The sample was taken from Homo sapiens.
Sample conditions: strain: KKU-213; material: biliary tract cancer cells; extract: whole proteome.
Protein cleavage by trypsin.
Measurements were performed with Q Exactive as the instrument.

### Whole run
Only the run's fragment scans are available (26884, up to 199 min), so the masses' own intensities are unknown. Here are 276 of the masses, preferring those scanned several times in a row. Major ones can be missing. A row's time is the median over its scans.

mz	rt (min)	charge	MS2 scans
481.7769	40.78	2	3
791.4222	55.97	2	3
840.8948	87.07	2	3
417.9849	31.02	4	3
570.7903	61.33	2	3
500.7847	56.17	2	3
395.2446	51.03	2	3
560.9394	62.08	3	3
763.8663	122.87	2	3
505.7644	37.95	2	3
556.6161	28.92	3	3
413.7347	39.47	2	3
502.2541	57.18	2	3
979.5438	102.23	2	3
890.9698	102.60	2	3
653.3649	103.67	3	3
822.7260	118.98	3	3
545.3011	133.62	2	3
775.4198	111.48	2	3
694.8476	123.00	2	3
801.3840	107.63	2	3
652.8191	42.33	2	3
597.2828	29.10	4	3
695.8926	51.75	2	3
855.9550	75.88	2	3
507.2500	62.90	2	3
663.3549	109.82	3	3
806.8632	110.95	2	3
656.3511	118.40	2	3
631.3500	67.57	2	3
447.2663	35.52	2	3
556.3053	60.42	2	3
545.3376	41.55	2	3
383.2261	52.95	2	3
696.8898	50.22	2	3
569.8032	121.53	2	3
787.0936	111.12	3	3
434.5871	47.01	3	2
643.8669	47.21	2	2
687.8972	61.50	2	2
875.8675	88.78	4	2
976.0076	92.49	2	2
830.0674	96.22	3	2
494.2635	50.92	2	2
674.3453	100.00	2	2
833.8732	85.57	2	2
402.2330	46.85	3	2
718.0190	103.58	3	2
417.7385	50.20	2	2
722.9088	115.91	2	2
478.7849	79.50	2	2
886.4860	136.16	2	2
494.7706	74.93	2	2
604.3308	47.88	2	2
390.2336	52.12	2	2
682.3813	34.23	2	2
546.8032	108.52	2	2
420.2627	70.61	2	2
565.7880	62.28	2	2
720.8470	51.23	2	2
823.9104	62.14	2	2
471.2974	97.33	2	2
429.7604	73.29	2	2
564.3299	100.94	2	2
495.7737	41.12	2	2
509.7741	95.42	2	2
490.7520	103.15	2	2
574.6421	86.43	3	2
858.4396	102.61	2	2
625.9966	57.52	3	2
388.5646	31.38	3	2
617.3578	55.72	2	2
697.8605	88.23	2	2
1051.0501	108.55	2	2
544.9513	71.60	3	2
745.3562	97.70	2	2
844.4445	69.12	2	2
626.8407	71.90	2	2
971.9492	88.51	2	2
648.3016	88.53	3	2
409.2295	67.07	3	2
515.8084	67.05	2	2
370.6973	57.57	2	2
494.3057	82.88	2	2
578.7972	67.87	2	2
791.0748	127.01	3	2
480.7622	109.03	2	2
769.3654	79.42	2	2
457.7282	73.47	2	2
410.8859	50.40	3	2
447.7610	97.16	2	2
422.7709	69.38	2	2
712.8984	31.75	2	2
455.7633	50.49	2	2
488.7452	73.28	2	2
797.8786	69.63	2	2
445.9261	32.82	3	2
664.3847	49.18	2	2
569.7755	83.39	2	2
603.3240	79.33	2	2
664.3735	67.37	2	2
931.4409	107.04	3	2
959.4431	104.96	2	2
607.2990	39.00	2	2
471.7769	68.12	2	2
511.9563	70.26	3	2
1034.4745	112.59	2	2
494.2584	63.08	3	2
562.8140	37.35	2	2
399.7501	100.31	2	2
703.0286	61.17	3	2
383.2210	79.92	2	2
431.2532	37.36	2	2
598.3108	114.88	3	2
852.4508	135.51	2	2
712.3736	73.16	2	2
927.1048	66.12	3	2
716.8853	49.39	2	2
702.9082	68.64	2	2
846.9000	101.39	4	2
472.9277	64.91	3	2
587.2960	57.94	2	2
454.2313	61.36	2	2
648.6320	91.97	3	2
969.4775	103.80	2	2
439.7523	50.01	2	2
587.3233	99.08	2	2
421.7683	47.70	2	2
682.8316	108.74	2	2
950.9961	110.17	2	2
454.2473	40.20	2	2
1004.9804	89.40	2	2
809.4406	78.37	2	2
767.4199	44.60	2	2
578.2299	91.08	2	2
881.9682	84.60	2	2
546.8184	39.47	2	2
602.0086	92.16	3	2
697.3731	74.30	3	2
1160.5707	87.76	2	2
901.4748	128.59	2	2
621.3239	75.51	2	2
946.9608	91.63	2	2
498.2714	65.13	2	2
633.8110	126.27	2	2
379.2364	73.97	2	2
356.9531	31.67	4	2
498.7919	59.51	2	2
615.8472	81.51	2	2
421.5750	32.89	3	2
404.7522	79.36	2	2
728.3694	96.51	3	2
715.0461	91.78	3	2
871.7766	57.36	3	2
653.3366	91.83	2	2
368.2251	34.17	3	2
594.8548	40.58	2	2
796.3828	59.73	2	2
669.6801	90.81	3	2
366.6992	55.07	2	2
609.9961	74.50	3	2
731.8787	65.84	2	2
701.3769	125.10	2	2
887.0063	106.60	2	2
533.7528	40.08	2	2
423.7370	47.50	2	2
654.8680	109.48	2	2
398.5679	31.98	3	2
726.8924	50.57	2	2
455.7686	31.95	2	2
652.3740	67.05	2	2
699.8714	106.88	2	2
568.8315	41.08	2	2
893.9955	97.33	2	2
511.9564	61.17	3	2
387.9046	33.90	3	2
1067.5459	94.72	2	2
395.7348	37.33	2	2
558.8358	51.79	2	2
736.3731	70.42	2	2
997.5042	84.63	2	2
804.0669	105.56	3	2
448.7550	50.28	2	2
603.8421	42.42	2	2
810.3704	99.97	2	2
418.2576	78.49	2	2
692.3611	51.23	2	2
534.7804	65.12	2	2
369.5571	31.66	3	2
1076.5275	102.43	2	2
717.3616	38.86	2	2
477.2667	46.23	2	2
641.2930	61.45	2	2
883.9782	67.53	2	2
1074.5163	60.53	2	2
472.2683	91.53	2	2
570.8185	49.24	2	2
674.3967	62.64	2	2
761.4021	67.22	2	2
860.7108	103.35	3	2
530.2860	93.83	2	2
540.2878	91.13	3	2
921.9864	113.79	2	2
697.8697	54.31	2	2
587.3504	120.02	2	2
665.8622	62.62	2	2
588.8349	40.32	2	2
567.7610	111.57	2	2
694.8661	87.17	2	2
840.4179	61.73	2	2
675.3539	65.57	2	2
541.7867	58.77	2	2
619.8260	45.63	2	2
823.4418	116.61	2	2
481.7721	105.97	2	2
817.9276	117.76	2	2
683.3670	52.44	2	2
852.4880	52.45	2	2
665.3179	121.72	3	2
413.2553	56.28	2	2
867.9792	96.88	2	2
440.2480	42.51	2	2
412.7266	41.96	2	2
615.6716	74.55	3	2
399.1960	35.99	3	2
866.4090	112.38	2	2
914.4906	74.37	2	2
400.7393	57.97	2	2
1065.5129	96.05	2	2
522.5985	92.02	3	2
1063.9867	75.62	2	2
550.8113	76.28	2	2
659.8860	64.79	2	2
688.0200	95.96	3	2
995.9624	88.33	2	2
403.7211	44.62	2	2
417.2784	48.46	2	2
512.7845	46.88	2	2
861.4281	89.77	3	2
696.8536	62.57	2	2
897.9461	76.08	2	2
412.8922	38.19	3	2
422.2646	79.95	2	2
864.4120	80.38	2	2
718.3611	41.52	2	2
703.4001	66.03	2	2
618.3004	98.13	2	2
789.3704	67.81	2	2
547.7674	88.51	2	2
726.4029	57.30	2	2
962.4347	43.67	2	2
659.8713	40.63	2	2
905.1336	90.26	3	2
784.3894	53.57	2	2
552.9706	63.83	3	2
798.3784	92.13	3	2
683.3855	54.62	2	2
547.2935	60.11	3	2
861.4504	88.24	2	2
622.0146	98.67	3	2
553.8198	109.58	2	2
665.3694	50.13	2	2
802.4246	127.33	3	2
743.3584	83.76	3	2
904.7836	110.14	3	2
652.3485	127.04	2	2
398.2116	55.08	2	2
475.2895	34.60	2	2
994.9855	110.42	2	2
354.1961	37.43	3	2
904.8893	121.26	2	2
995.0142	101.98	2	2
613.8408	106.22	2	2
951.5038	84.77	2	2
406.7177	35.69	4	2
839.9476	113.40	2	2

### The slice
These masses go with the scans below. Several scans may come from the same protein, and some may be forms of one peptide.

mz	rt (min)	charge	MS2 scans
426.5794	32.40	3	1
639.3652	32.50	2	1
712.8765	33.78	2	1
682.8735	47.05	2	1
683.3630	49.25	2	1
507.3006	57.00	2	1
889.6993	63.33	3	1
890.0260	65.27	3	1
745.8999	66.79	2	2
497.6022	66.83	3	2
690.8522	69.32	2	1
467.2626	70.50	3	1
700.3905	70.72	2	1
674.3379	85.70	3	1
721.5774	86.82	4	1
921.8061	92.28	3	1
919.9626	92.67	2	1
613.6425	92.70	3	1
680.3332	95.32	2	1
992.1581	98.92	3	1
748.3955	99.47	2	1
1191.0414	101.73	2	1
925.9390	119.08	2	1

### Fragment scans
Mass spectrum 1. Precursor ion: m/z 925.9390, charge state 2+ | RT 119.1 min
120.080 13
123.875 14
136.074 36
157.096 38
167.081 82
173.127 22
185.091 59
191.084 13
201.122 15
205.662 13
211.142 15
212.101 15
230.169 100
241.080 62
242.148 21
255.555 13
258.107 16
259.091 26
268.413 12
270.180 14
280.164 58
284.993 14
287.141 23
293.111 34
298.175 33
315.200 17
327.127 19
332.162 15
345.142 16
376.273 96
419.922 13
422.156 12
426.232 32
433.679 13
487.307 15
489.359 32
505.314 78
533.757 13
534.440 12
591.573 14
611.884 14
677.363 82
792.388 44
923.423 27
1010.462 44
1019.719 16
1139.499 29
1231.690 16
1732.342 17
Rank 1: [Acetyl]-MLPSLQESMDGDEK[TMT6plex] - high, 99%
Identified fragments: {"376.273": "y1", "505.314": "y2", "677.363": "y4", "792.388": "y5", "923.423": "y6", "1010.462": "y7", "1139.499": "y8", "287.141": "b2", "487.307": "y2-H2O", "280.164": "internal LPS-H2O", "298.175": "internal LPS", "426.232": "internal PSLQ", "230.169": "whole tag"}

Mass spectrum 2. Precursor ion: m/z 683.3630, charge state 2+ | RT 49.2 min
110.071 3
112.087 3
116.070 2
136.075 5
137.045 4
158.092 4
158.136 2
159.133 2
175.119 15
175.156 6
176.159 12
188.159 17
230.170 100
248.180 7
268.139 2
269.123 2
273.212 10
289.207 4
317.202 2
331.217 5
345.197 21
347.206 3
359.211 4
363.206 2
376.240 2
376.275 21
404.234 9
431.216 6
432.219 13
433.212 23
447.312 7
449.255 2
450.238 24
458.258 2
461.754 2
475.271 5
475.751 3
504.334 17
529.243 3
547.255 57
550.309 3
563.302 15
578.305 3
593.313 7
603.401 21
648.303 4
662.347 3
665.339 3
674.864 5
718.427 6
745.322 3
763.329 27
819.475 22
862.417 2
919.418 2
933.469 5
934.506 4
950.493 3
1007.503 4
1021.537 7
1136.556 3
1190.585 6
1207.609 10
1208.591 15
Rank 1: [TMT6plex]-DSN[Deamidated]TDVGAK[TMT6plex] - fairly high, 90%
Identified fragments: {"376.275": "y1", "447.312": "y2", "504.334": "y3", "603.401": "y4", "718.427": "y5", "819.475": "y6", "934.506": "y7", "1021.537": "y8", "345.197": "b1", "547.255": "b3", "648.303": "b4", "763.329": "b5", "919.418": "b7", "529.243": "b3-H2O", "745.322": "b5-H2O", "317.202": "a1", "404.234": "a2", "230.170": "whole tag"}

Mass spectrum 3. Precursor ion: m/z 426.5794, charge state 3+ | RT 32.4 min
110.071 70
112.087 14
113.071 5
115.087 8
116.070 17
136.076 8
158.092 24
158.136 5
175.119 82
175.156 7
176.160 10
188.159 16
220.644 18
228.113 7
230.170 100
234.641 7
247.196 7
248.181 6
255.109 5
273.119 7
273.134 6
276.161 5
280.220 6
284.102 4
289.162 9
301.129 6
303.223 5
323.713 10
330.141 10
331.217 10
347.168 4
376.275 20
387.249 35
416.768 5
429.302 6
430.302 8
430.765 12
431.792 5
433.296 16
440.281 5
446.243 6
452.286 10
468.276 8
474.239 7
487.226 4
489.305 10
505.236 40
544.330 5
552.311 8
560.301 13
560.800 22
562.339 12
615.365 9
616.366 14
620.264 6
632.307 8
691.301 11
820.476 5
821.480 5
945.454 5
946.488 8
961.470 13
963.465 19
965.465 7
Rank 1: [TMT6plex]-K[TMT6plex]ADSAGDR - high, 99%
Identified fragments: {"175.119": "y1", "347.168": "y3", "505.236": "y5", "620.264": "y6", "691.301": "y7", "387.249": "b3 2+", "430.765": "b4 2+", "552.311": "b7 2+", "158.092": "y1-NH3", "273.119": "y2-NH3", "330.141": "y3-NH3", "487.226": "y5-H2O", "112.087": "imm R-NH3", "230.170": "whole tag"}

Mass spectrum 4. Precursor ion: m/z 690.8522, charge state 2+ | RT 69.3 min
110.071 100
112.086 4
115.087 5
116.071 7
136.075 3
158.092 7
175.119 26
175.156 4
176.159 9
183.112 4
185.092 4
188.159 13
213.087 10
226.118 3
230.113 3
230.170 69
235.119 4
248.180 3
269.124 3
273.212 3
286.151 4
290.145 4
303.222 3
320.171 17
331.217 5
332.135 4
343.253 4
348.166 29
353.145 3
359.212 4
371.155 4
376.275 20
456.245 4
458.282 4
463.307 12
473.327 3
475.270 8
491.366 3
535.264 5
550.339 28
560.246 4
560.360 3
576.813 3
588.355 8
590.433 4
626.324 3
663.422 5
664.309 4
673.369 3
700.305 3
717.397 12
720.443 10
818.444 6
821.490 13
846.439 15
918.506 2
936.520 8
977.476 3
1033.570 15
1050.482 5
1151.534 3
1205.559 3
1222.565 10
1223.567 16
Rank 1: [TMT6plex]-TGSLEEMTQR - high, 99%
Identified fragments: {"175.119": "y1", "535.264": "y4", "664.309": "y5", "1050.482": "y9", "331.217": "b1", "475.270": "b3", "588.355": "b4", "717.397": "b5", "846.439": "b6", "977.476": "b7", "158.092": "y1-NH3", "286.151": "y2-NH3", "303.222": "a1", "560.360": "a4", "818.444": "a6", "112.086": "imm R-NH3", "230.170": "whole tag"}

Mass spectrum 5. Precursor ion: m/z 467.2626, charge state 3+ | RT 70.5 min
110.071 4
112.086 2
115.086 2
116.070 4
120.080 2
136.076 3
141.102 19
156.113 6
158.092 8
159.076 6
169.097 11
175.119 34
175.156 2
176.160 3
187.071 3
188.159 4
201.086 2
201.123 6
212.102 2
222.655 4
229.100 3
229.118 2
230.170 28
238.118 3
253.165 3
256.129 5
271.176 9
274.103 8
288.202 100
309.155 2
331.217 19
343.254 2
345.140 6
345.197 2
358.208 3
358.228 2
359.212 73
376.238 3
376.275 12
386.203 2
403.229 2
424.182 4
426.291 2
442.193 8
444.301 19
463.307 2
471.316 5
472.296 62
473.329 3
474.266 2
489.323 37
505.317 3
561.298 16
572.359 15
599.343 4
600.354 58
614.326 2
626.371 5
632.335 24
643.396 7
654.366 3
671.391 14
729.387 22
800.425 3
Rank 1: [TMT6plex]-EIQAPASADIR - high, 99%
Identified fragments: {"175.119": "y1", "288.202": "y2", "403.229": "y3", "474.266": "y4", "561.298": "y5", "632.335": "y6", "729.387": "y7", "800.425": "y8", "359.212": "b1", "472.296": "b2", "600.354": "b3", "671.391": "b4", "158.092": "y1-NH3", "271.176": "y2-NH3", "386.203": "y3-NH3", "614.326": "y6-H2O", "654.366": "b4-NH3", "331.217": "a1", "444.301": "a2", "572.359": "a3", "643.396": "a4", "141.102": "internal AP-CO", "159.076": "internal AS", "169.097": "internal AP", "187.071": "internal AD", "201.123": "internal DI-CO", "229.118": "internal DI", "238.118": "internal PAS-H2O", "256.129": "internal PAS", "274.103": "internal SAD", "345.140": "internal ASAD", "442.193": "internal PASAD", "112.086": "imm R-NH3", "230.170": "whole tag"}

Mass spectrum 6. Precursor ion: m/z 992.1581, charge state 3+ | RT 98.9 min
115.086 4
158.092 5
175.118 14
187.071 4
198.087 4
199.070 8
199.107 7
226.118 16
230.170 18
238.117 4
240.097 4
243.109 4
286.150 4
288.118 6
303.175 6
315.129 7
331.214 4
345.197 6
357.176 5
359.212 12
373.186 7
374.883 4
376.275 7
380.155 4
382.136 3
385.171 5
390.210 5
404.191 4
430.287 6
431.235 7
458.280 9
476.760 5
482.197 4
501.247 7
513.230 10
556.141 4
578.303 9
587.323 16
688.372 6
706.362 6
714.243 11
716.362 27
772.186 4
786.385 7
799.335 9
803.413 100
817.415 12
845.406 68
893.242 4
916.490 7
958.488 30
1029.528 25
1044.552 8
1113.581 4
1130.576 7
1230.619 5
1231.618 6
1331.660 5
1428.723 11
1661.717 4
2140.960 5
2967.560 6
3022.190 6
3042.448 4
Rank 1: [TMT6plex]-EVEEELATSGGQSPTGEQIPQFQQR - high, 99%
Identified fragments: {"175.118": "y1", "303.175": "y2", "431.235": "y3", "578.303": "y4", "706.362": "y5", "803.413": "y6", "916.490": "y7", "1044.552": "y8", "1230.619": "y10", "1428.723": "y12", "359.212": "b1", "458.280": "b2", "587.323": "b3", "716.362": "b4", "845.406": "b5", "958.488": "b6", "1029.528": "b7", "1130.576": "b8", "1331.660": "b11", "158.092": "y1-NH3", "286.150": "y2-NH3", "786.385": "y6-NH3", "331.214": "a1", "430.287": "a2", "688.372": "a4", "817.415": "a5", "187.071": "internal GE", "199.107": "internal PT", "226.118": "internal PQ", "243.109": "internal GGQ", "288.118": "internal TGE", "315.129": "internal GEQ", "373.186": "internal PQF", "385.171": "internal PTGE", "404.191": "internal QFQ", "501.247": "internal PQFQ", "513.230": "internal PTGEQ", "230.170": "whole tag", "1231.618": "y10 13C"}

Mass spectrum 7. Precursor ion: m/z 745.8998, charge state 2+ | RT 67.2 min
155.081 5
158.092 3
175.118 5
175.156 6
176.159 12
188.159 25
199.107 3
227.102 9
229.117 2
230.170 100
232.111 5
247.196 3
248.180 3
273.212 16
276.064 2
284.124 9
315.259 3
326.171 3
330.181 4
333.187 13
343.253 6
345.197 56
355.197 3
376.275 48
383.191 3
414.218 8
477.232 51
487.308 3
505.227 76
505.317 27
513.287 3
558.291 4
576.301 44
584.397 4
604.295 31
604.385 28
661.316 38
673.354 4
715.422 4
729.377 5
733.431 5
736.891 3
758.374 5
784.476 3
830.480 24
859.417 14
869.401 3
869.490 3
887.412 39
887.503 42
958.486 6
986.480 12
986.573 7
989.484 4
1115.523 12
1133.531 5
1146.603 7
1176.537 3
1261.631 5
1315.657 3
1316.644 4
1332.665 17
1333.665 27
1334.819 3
Rank 1: [TMT6plex]-DC[Carbamidomethyl]VGPEVEK[TMT6plex] - high, 99%
Identified fragments: {"376.275": "y1", "505.317": "y2", "604.385": "y3", "733.431": "y4", "830.480": "y5", "887.503": "y6", "986.573": "y7", "1146.603": "y8", "345.197": "b1", "505.227": "b2", "604.295": "b3", "661.316": "b4", "758.374": "b5", "887.412": "b6", "986.480": "b7", "1115.523": "b8", "487.308": "y2-H2O", "715.422": "y4-H2O", "869.490": "y6-H2O", "869.401": "b6-H2O", "477.232": "a2", "576.301": "a3", "859.417": "a6", "958.486": "a7", "736.891": "parent-H2O 2+", "155.081": "internal GP", "199.107": "internal PE-CO", "227.102": "internal PE", "229.117": "internal EV", "284.124": "internal GPE", "326.171": "internal PEV", "383.191": "internal VGPE", "230.170": "whole tag"}

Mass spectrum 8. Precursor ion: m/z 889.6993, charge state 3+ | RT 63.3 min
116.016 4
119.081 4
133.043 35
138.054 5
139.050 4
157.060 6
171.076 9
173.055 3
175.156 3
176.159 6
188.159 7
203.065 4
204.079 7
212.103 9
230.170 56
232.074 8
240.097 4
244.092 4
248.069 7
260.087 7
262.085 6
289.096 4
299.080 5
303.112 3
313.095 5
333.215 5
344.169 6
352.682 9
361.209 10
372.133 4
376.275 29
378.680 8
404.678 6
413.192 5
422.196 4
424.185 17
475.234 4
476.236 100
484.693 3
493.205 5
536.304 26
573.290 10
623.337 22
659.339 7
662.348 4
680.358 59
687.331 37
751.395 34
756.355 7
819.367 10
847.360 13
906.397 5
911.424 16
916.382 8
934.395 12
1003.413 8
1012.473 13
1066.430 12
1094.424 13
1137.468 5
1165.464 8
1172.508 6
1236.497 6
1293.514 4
Rank 1: [TMT6plex]-MDPNC[Carbamidomethyl]SC[Carbamidomethyl]AAGDSC[Carbamidomethyl]TC[Carbamidomethyl]AGSC[Carbamidomethyl]K[TMT6plex] - high, 99%
Identified fragments: {"376.275": "y1", "536.304": "y2", "623.337": "y3", "680.358": "y4", "751.395": "y5", "911.424": "y6", "1012.473": "y7", "1172.508": "y8", "361.209": "b1", "476.236": "b2", "573.290": "b3", "687.331": "b4", "847.360": "b5", "934.395": "b6", "1094.424": "b7", "1165.464": "b8", "1236.497": "b9", "1293.514": "b10", "662.348": "y4-H2O", "916.382": "b6-H2O", "333.215": "a1", "659.339": "a4", "819.367": "a5", "906.397": "a6", "1066.430": "a7", "1137.468": "a8", "173.055": "internal GD", "203.065": "internal DS", "204.079": "internal C[Carbamidomethyl]A-CO", "212.103": "internal PN", "232.074": "internal C[Carbamidomethyl]A", "244.092": "internal AGD", "248.069": "internal C[Carbamidomethyl]S", "260.087": "internal GDS", "262.085": "internal C[Carbamidomethyl]T", "289.096": "internal C[Carbamidomethyl]AG", "303.112": "internal C[Carbamidomethyl]AA", "372.133": "internal PNC[Carbamidomethyl]", "133.043": "imm C(cam)", "230.170": "whole tag"}

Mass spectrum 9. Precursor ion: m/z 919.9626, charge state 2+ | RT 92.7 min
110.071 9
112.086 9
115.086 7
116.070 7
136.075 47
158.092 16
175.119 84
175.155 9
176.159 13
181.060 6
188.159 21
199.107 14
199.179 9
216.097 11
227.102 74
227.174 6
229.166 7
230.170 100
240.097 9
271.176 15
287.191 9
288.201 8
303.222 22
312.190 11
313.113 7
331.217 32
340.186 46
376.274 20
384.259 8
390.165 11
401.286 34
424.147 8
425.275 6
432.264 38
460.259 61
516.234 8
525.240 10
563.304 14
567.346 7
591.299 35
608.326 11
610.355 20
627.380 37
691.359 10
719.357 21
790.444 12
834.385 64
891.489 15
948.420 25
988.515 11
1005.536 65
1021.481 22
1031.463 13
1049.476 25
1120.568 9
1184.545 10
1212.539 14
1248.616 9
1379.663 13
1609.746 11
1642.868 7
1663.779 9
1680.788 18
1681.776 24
Rank 1: [TMT6plex]-TEMQDNTYPEILR - high, 99%
Identified fragments: {"175.119": "y1", "288.201": "y2", "401.286": "y3", "627.380": "y5", "790.444": "y6", "891.489": "y7", "1005.536": "y8", "1120.568": "y9", "1248.616": "y10", "1379.663": "y11", "331.217": "b1", "460.259": "b2", "591.299": "b3", "719.357": "b4", "834.385": "b5", "948.420": "b6", "1049.476": "b7", "1212.539": "b8", "158.092": "y1-NH3", "271.176": "y2-NH3", "384.259": "y3-NH3", "610.355": "y5-NH3", "988.515": "y8-NH3", "1031.463": "b7-H2O", "303.222": "a1", "432.264": "a2", "563.304": "a3", "691.359": "a4", "1021.481": "a7", "1184.545": "a8", "199.107": "internal PE-CO", "199.179": "internal IL-CO", "216.097": "internal NT", "227.102": "internal PE", "227.174": "internal IL", "340.186": "internal PEI", "390.165": "internal YPE", "112.086": "imm R-NH3", "136.075": "imm Y", "230.170": "whole tag"}

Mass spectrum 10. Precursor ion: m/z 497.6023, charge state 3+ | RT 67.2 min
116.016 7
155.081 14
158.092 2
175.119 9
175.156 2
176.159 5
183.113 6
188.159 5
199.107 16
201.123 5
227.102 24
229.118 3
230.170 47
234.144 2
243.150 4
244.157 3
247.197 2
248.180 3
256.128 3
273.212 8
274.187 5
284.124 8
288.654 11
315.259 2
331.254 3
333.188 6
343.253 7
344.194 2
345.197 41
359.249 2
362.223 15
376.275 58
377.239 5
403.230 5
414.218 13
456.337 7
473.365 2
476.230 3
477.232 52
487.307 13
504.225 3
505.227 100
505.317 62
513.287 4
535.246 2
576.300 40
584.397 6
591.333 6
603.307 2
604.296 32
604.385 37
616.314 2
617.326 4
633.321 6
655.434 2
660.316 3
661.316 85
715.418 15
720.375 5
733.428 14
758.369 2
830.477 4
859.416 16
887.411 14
Same neutral mass as scan 7, at another charge and at about the same time. Recurring here: that scan's b4, b5, b6, y1, y2, y3, y4 and y5.
Rank 1: [TMT6plex]-DC[Carbamidomethyl]VGPEVEK[TMT6plex] - high, 99%
Identified fragments: {"376.275": "y1", "505.317": "y2", "604.385": "y3", "733.428": "y4", "830.477": "y5", "345.197": "b1", "505.227": "b2", "604.296": "b3", "661.316": "b4", "758.369": "b5", "887.411": "b6", "359.249": "y1-NH3", "487.307": "y2-H2O", "244.157": "y2-H2O 2+", "715.418": "y4-H2O", "477.232": "a2", "576.300": "a3", "633.321": "a4", "859.416": "a6", "155.081": "internal GP", "199.107": "internal PE-CO", "201.123": "internal EV-CO", "227.102": "internal PE", "229.118": "internal EV", "284.124": "internal GPE", "230.170": "whole tag"}

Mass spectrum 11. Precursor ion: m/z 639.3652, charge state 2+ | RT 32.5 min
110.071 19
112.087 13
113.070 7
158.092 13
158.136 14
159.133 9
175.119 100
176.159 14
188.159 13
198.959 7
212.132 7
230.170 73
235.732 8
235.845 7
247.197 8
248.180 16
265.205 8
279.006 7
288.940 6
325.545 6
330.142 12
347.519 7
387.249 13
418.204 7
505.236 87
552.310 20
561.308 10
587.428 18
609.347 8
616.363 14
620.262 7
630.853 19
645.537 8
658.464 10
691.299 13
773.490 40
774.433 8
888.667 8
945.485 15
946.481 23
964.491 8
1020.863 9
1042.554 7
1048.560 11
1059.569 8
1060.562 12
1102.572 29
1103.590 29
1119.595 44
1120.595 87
The same neutral mass as scan 3, at another charge and at about the same time. Shared peaks include scan 3's b7 2+, y1, y5, y6 and y7.
Rank 1: [TMT6plex]-K[TMT6plex]ADSAGDR - high, 99%
Identified fragments: {"175.119": "y1", "418.204": "y4", "505.236": "y5", "620.262": "y6", "691.299": "y7", "587.428": "b1", "658.464": "b2", "773.490": "b3", "552.310": "b7 2+", "158.092": "y1-NH3", "330.142": "y3-NH3", "630.853": "parent-NH3 2+", "112.087": "imm R-NH3", "230.170": "whole tag"}

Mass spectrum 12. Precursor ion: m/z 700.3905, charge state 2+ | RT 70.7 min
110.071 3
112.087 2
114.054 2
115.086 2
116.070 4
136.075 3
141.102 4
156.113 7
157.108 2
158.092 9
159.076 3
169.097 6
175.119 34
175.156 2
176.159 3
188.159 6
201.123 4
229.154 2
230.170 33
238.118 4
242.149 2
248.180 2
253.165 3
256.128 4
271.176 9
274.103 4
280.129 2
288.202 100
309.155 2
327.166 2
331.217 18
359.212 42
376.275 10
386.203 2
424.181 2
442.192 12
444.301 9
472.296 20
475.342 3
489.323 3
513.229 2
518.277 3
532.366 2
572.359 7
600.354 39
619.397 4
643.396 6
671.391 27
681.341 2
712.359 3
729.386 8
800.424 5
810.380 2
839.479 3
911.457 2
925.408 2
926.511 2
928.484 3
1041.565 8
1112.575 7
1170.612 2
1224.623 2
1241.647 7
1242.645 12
Same neutral mass as scan 5, at another charge and at about the same time. Shared peaks include scan 5's b1, b2, b3, b4, y1, y2, y7 and y8.
Rank 1: [TMT6plex]-EIQAPASADIR - high, 99%
Identified fragments: {"175.119": "y1", "288.202": "y2", "729.386": "y7", "800.424": "y8", "928.484": "y9", "1041.565": "y10", "359.212": "b1", "472.296": "b2", "600.354": "b3", "671.391": "b4", "839.479": "b6", "926.511": "b7", "1112.575": "b9", "157.108": "y1-H2O", "158.092": "y1-NH3", "271.176": "y2-NH3", "386.203": "y3-NH3", "712.359": "y7-NH3", "911.457": "y9-NH3", "331.217": "a1", "444.301": "a2", "572.359": "a3", "643.396": "a4", "141.102": "internal AP-CO", "159.076": "internal AS", "169.097": "internal AP", "238.118": "internal PAS-H2O", "242.149": "internal IQ", "256.128": "internal PAS", "274.103": "internal SAD", "327.166": "internal APAS", "442.192": "internal PASAD", "112.087": "imm R-NH3", "230.170": "whole tag"}

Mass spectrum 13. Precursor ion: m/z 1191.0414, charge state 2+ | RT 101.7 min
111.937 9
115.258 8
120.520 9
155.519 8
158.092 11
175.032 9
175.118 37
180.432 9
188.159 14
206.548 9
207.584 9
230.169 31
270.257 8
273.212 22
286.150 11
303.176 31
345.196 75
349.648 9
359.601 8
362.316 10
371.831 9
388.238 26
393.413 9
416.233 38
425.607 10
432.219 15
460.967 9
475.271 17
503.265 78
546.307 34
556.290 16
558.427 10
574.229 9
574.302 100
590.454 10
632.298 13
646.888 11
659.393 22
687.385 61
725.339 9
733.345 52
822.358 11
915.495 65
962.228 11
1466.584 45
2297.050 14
Rank 1: [TMT6plex]-DASALLDPMEC[Carbamidomethyl]TDTAEEQR - high, 99%
Identified fragments: {"175.118": "y1", "303.176": "y2", "432.219": "y3", "632.298": "y5", "733.345": "y6", "1466.584": "y12", "345.196": "b1", "416.233": "b2", "503.265": "b3", "574.302": "b4", "687.385": "b5", "915.495": "b7", "158.092": "y1-NH3", "286.150": "y2-NH3", "556.290": "b4-H2O", "388.238": "a2", "475.271": "a3", "546.307": "a4", "659.393": "a5", "230.169": "whole tag"}

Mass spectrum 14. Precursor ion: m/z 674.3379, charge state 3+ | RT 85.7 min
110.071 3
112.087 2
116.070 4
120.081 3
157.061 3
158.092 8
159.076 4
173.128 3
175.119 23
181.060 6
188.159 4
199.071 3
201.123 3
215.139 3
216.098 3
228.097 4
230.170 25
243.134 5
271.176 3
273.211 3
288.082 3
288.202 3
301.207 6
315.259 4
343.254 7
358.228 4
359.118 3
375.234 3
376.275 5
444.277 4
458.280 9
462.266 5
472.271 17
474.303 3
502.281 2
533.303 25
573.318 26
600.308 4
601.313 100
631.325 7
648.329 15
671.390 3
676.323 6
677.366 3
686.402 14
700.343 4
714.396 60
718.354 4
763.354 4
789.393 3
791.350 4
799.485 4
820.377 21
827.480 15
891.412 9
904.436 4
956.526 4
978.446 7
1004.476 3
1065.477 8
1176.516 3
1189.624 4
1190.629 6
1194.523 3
Rank 1: [TMT6plex]-AGNELLESSAGDDASSLR - high, 99%
Identified fragments: {"175.119": "y1", "288.202": "y2", "375.234": "y3", "462.266": "y4", "533.303": "y5", "648.329": "y6", "763.354": "y7", "820.377": "y8", "891.412": "y9", "978.446": "y10", "1065.477": "y11", "1194.523": "y12", "301.207": "b1", "358.228": "b2", "472.271": "b3", "601.313": "b4", "714.396": "b5", "827.480": "b6", "956.526": "b7", "158.092": "y1-NH3", "271.176": "y2-NH3", "1176.516": "y12-H2O", "273.211": "a1", "444.277": "a3", "573.318": "a4", "686.402": "a5", "799.485": "a6", "159.076": "internal SA", "173.128": "internal SL-CO", "201.123": "internal SL", "215.139": "internal EL-CO", "216.098": "internal SAG", "243.134": "internal EL", "288.082": "internal GDD", "359.118": "internal AGDD", "112.087": "imm R-NH3", "230.170": "whole tag"}

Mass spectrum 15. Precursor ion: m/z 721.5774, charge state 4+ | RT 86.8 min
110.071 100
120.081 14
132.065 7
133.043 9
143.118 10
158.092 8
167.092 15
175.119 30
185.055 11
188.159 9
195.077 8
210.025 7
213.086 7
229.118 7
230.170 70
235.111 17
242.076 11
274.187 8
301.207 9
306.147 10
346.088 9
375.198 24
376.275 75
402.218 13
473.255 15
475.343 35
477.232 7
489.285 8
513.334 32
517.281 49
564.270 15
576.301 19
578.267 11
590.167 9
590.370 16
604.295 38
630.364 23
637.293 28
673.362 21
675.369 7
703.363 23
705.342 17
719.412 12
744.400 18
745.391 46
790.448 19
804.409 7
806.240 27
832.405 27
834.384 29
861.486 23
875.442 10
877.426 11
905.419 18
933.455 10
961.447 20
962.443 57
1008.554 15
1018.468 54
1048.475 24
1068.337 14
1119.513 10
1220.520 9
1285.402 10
Rank 1: [TMT6plex]-GTELDC[Carbamidomethyl]GIETDSGVDDDMAC[Carbamidomethyl]HK[TMT6plex] - high, 99%
Identified fragments: {"376.275": "y1", "513.334": "y2", "673.362": "y3", "744.400": "y4", "875.442": "y5", "1220.520": "y8", "517.281": "b3", "630.364": "b4", "745.391": "b5", "905.419": "b6", "962.443": "b7", "489.285": "a3", "877.426": "a6", "346.088": "internal DDD", "110.071": "imm H", "133.043": "imm C(cam)", "230.170": "whole tag"}

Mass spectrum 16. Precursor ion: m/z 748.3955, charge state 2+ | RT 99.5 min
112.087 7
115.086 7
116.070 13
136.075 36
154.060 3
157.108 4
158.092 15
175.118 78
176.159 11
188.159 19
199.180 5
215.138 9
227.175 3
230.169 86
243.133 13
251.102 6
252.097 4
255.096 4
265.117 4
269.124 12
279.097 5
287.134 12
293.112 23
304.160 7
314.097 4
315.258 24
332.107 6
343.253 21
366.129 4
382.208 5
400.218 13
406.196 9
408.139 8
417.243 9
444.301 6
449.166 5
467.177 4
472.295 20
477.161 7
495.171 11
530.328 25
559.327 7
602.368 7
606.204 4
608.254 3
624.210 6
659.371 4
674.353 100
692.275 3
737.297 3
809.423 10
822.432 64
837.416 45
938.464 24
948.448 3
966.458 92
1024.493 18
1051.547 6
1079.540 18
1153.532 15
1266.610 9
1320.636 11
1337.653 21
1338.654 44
Rank 1: [TMT6plex]-LESDYEILER - high, 99%
Identified fragments: {"175.118": "y1", "304.160": "y2", "417.243": "y3", "530.328": "y4", "659.371": "y5", "822.432": "y6", "1024.493": "y8", "1153.532": "y9", "343.253": "b1", "472.295": "b2", "559.327": "b3", "674.353": "b4", "837.416": "b5", "966.458": "b6", "1079.540": "b7", "157.108": "y1-H2O", "158.092": "y1-NH3", "287.134": "y2-NH3", "400.218": "y3-NH3", "948.448": "b6-H2O", "315.258": "a1", "444.301": "a2", "809.423": "a5", "938.464": "a6", "1051.547": "a7", "199.180": "internal IL-CO", "215.138": "internal EI-CO", "227.175": "internal IL", "243.133": "internal EI", "251.102": "internal DY-CO", "265.117": "internal YE-CO", "279.097": "internal DY", "293.112": "internal YE", "314.097": "internal ESD-H2O", "332.107": "internal ESD", "366.129": "internal SDY", "406.196": "internal YEI", "408.139": "internal DYE", "495.171": "internal ESDY", "112.087": "imm R-NH3", "136.075": "imm Y", "230.169": "whole tag"}

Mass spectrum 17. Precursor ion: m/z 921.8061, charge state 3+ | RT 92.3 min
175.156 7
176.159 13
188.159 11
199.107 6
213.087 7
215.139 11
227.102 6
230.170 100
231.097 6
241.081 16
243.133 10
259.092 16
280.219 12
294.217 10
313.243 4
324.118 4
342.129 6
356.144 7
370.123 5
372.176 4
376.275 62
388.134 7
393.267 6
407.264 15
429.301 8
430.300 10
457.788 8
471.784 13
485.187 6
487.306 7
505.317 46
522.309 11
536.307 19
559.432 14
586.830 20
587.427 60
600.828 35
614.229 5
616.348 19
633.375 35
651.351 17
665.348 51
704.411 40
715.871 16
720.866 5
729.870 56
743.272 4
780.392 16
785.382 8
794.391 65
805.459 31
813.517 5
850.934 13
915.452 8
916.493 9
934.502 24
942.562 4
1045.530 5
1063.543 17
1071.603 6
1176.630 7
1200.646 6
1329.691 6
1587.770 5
Rank 1: [TMT6plex]-K[TMT6plex]PEEEEEEELEETAQEK[TMT6plex] - high, 99%
Identified fragments: {"376.275": "y1", "505.317": "y2", "633.375": "y3", "704.411": "y4", "805.459": "y5", "934.502": "y6", "1063.543": "y7", "1176.630": "y8", "587.427": "b1", "294.217": "b1 2+", "813.517": "b3", "407.264": "b3 2+", "942.562": "b4", "471.784": "b4 2+", "1071.603": "b5", "536.307": "b5 2+", "1200.646": "b6", "600.828": "b6 2+", "1329.691": "b7", "665.348": "b7 2+", "729.870": "b8 2+", "1587.770": "b9", "794.391": "b9 2+", "850.934": "b10 2+", "915.452": "b11 2+", "487.306": "y2-H2O", "616.348": "y3-NH3", "916.493": "y6-H2O", "1045.530": "y7-H2O", "720.866": "b8-H2O 2+", "785.382": "b9-H2O 2+", "559.432": "a1", "199.107": "internal PE-CO", "213.087": "internal ET-H2O", "215.139": "internal EL-CO", "227.102": "internal PE", "231.097": "internal ET", "241.081": "internal EE-H2O", "243.133": "internal EL", "259.092": "internal EE", "356.144": "internal PEE", "370.123": "internal EEE-H2O", "372.176": "internal EEL", "388.134": "internal EEE", "485.187": "internal PEEE", "614.229": "internal PEEEE", "743.272": "internal PEEEEE", "230.170": "whole tag"}

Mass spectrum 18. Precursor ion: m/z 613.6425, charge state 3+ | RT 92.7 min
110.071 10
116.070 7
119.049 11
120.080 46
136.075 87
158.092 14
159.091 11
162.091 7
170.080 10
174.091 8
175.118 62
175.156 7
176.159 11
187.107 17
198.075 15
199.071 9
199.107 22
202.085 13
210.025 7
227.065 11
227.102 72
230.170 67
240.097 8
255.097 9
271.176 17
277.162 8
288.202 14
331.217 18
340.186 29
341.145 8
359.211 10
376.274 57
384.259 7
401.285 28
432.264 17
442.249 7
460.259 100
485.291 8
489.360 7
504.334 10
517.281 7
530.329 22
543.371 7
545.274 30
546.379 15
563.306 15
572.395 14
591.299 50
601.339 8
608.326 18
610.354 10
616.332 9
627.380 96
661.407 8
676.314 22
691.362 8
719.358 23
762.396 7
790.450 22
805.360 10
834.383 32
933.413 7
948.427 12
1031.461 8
The same neutral mass as scan 9, at another charge and at about the same time. Shared peaks include scan 9's b4, b5, b6, y1, y2, y3, y5 and y6.
Rank 1: [TMT6plex]-TEMQDNTYPEILR - high, 99%
Identified fragments: {"175.118": "y1", "288.202": "y2", "401.285": "y3", "530.329": "y4", "627.380": "y5", "790.450": "y6", "331.217": "b1", "460.259": "b2", "591.299": "b3", "719.358": "b4", "834.383": "b5", "948.427": "b6", "158.092": "y1-NH3", "271.176": "y2-NH3", "384.259": "y3-NH3", "610.354": "y5-NH3", "442.249": "b2-H2O", "1031.461": "b7-H2O", "432.264": "a2", "563.306": "a3", "691.362": "a4", "199.107": "internal PE-CO", "227.102": "internal PE", "340.186": "internal PEI", "136.075": "imm Y", "230.170": "whole tag"}

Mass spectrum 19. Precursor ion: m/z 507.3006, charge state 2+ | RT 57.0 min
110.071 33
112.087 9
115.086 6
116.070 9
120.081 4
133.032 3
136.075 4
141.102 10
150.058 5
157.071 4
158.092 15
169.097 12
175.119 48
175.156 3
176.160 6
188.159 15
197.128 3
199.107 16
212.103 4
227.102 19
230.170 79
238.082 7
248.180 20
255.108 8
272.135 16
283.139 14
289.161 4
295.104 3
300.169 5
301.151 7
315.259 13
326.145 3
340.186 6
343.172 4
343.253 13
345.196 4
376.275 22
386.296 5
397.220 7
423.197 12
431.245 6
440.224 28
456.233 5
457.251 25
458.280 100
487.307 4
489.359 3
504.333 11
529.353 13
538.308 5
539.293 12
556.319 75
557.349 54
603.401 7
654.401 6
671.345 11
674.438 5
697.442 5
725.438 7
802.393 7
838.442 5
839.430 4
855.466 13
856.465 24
Rank 1: [TMT6plex]-IDVPANR - high, 99%
Identified fragments: {"175.119": "y1", "289.161": "y2", "457.251": "y4", "556.319": "y5", "671.345": "y6", "343.253": "b1", "458.280": "b2", "557.349": "b3", "654.401": "b4", "725.438": "b5", "158.092": "y1-NH3", "272.135": "y2-NH3", "343.172": "y3-NH3", "440.224": "y4-NH3", "539.293": "y5-NH3", "315.259": "a1", "529.353": "a3", "697.442": "a5", "141.102": "internal PA-CO", "169.097": "internal PA", "197.128": "internal VP", "283.139": "internal PAN", "112.087": "imm R-NH3", "230.170": "whole tag"}

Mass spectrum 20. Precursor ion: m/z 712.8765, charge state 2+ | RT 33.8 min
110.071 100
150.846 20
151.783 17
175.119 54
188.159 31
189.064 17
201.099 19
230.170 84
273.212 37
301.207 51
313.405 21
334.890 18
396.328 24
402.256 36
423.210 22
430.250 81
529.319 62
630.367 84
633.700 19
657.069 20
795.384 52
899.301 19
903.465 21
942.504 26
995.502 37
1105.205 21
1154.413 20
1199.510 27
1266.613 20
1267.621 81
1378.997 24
Rank 1: [TMT6plex]-AEVTPSQHGNR - high, 99%
Identified fragments: {"175.119": "y1", "795.384": "y7", "995.502": "y9", "301.207": "b1", "430.250": "b2", "529.319": "b3", "630.367": "b4", "942.504": "b7", "273.212": "a1", "402.256": "a2", "110.071": "imm H", "230.170": "whole tag"}

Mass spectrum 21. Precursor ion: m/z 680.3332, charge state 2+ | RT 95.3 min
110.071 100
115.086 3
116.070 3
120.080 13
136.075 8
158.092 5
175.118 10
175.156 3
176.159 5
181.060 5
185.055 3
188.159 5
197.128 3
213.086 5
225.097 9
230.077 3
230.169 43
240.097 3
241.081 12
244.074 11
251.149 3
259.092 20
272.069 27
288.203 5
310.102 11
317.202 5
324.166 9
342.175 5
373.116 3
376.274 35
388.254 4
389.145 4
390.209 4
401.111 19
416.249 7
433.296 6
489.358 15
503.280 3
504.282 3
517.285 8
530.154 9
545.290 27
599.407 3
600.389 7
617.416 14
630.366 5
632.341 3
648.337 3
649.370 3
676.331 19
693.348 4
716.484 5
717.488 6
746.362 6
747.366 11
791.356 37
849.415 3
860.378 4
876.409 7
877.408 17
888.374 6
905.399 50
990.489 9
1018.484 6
Rank 1: [TMT6plex]-WEMN[Deamidated]NIHSV - fairly high, 95%; else [TMT6plex]-WEMNN[Deamidated]IHSV - very low, 5%
Localization is not certain.
Identified fragments, assuming the first: {"342.175": "y3", "416.249": "b1", "545.290": "b2", "676.331": "b3", "791.356": "b4", "905.399": "b5", "1018.484": "b6", "324.166": "y3-H2O", "888.374": "b5-NH3", "388.254": "a1", "648.337": "a3", "877.408": "a5", "990.489": "a6", "110.071": "imm H", "230.169": "whole tag"}

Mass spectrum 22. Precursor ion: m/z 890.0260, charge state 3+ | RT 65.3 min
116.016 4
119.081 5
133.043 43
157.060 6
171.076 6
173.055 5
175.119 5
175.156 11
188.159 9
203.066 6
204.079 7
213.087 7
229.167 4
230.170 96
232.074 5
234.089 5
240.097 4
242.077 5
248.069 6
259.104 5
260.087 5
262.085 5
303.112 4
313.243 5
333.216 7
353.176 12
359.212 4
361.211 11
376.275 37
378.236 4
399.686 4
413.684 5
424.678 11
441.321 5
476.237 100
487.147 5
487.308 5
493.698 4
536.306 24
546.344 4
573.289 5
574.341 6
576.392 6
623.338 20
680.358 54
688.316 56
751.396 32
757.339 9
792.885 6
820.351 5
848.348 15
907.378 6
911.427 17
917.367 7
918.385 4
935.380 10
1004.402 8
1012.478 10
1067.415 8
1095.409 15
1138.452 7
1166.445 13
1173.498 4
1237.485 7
Compared with scan 8, the neutral mass is about 0.98 Da heavier. Shared peaks include that scan's b3, y1, y2, y3, y4, y5, y6 and y7. Shifted by that mass: that scan's b4 to 688.316, b5 to 848.348, b6 to 935.380, b7 to 1095.409, b8 to 1166.445.
Rank 1: [TMT6plex]-MDPN[Deamidated]C[Carbamidomethyl]SC[Carbamidomethyl]AAGDSC[Carbamidomethyl]TC[Carbamidomethyl]AGSC[Carbamidomethyl]K[TMT6plex] - high, 99%
Identified fragments: {"376.275": "y1", "536.306": "y2", "623.338": "y3", "680.358": "y4", "751.396": "y5", "911.427": "y6", "1012.478": "y7", "361.211": "b1", "476.237": "b2", "573.289": "b3", "688.316": "b4", "848.348": "b5", "935.380": "b6", "1095.409": "b7", "1166.445": "b8", "1237.485": "b9", "917.367": "b6-H2O", "333.216": "a1", "820.351": "a5", "907.378": "a6", "1067.415": "a7", "1138.452": "a8", "173.055": "internal GD", "203.066": "internal DS", "204.079": "internal C[Carbamidomethyl]A-CO", "213.087": "internal DP", "232.074": "internal C[Carbamidomethyl]A", "234.089": "internal C[Carbamidomethyl]T-CO", "242.077": "internal GDS-H2O", "248.069": "internal C[Carbamidomethyl]S", "260.087": "internal GDS", "262.085": "internal C[Carbamidomethyl]T", "303.112": "internal C[Carbamidomethyl]AA", "133.043": "imm C(cam)", "230.170": "whole tag"}

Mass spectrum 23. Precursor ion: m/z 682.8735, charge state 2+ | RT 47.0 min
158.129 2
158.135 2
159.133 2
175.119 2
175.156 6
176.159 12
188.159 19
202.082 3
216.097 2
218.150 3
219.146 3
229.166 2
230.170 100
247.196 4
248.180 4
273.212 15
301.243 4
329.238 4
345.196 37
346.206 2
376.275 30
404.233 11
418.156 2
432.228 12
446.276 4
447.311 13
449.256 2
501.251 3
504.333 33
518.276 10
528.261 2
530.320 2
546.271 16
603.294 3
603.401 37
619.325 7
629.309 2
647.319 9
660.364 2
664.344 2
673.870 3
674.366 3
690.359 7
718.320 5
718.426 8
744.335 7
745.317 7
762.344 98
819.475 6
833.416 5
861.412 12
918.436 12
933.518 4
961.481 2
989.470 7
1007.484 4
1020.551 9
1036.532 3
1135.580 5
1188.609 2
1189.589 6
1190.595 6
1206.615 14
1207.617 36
Against scan 2, this peptide measures about 0.98 Da lighter. Shared peaks include scan 2's b1, y1, y2, y3, y4, y5 and y6. Shifted by that mass: that scan's b3 to 546.271, b4 to 647.319, b5 to 762.344, b7 to 918.436, y7 to 933.518.
Rank 1: [TMT6plex]-DSNTDVGAK[TMT6plex] - high, 99%
Identified fragments: {"376.275": "y1", "447.311": "y2", "504.333": "y3", "603.401": "y4", "718.426": "y5", "819.475": "y6", "933.518": "y7", "1020.551": "y8", "345.196": "b1", "432.228": "b2", "546.271": "b3", "647.319": "b4", "762.344": "b5", "861.412": "b6", "918.436": "b7", "989.470": "b8", "528.261": "b3-H2O", "629.309": "b4-H2O", "744.335": "b5-H2O", "745.317": "b5-NH3", "404.233": "a2", "518.276": "a3", "619.325": "a4", "833.416": "a6", "961.481": "a8", "673.870": "parent-H2O 2+", "674.366": "parent-NH3 2+", "202.082": "internal SN", "216.097": "internal NT", "418.156": "internal SNTD", "230.170": "whole tag"}

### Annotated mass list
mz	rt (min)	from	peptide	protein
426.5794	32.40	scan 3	[TMT6plex]-K[TMT6plex]ADSAGDR	RRP9
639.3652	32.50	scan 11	[TMT6plex]-K[TMT6plex]ADSAGDR	RRP9
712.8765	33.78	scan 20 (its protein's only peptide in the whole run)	[TMT6plex]-AEVTPSQHGNR	KEAP1 (rests on one peptide)
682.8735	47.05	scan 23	[TMT6plex]-DSNTDVGAK[TMT6plex]	FARSB
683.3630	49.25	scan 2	[TMT6plex]-DSN[Deamidated]TDVGAK[TMT6plex]	FARSB
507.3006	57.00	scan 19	[TMT6plex]-IDVPANR	FARSB
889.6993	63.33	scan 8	[TMT6plex]-MDPNC[Carbamidomethyl]SC[Carbamidomethyl]AAGDSC[Carbamidomethyl]TC[Carbamidomethyl]AGSC[Carbamidomethyl]K[TMT6plex]	MT2A
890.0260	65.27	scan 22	[TMT6plex]-MDPN[Deamidated]C[Carbamidomethyl]SC[Carbamidomethyl]AAGDSC[Carbamidomethyl]TC[Carbamidomethyl]AGSC[Carbamidomethyl]K[TMT6plex]	MT2A
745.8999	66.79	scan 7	[TMT6plex]-DC[Carbamidomethyl]VGPEVEK[TMT6plex]	PGK1
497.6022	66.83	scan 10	[TMT6plex]-DC[Carbamidomethyl]VGPEVEK[TMT6plex]	PGK1
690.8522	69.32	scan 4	[TMT6plex]-TGSLEEMTQR	MACF1
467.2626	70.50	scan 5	[TMT6plex]-EIQAPASADIR	RRP9
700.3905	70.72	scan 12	[TMT6plex]-EIQAPASADIR	RRP9
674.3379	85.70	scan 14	[TMT6plex]-AGNELLESSAGDDASSLR	MACF1
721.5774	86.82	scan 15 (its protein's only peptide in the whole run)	[TMT6plex]-GTELDC[Carbamidomethyl]GIETDSGVDDDMAC[Carbamidomethyl]HK[TMT6plex]	CASP3 (rests on one peptide)
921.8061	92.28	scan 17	[TMT6plex]-K[TMT6plex]PEEEEEEELEETAQEK[TMT6plex]	RRP9
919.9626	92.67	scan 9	[TMT6plex]-TEMQDNTYPEILR	DHX15
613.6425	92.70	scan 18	[TMT6plex]-TEMQDNTYPEILR	DHX15
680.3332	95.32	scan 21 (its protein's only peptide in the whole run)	[TMT6plex]-WEMN[Deamidated]NIHSV (site uncertain)	GALNT7 (rests on one peptide)
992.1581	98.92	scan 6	[TMT6plex]-EVEEELATSGGQSPTGEQIPQFQQR	MACF1
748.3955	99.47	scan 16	[TMT6plex]-LESDYEILER	IARS1
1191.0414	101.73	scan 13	[TMT6plex]-DASALLDPMEC[Carbamidomethyl]TDTAEEQR	MCMBP
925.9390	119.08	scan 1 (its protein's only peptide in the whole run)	[Acetyl]-MLPSLQESMDGDEK[TMT6plex]	C17orf75 (rests on one peptide)

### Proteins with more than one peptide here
- Scans 2, 19 and 23: 2 peptides of Phenylalanine--tRNA ligase beta subunit (FARSB, Q9NSD9). These scans cover residues 65-71 and 484-492 of its 589 residues.
- Scans 3, 5, 11, 12 and 17: 3 peptides of U3 small nucleolar RNA-interacting protein 2 (RRP9, O43818). These scans cover residues 29-36, 62-78 and 130-140 of its 475 residues.
- Scans 4, 6 and 14: 3 peptides of Microtubule-actin cross-linking factor 1, isoforms 1/2/3/4/5 (MACF1, Q9UPN3). These scans cover residues 5007-5016, 5580-5604 and 6286-6303 of its 7388 residues.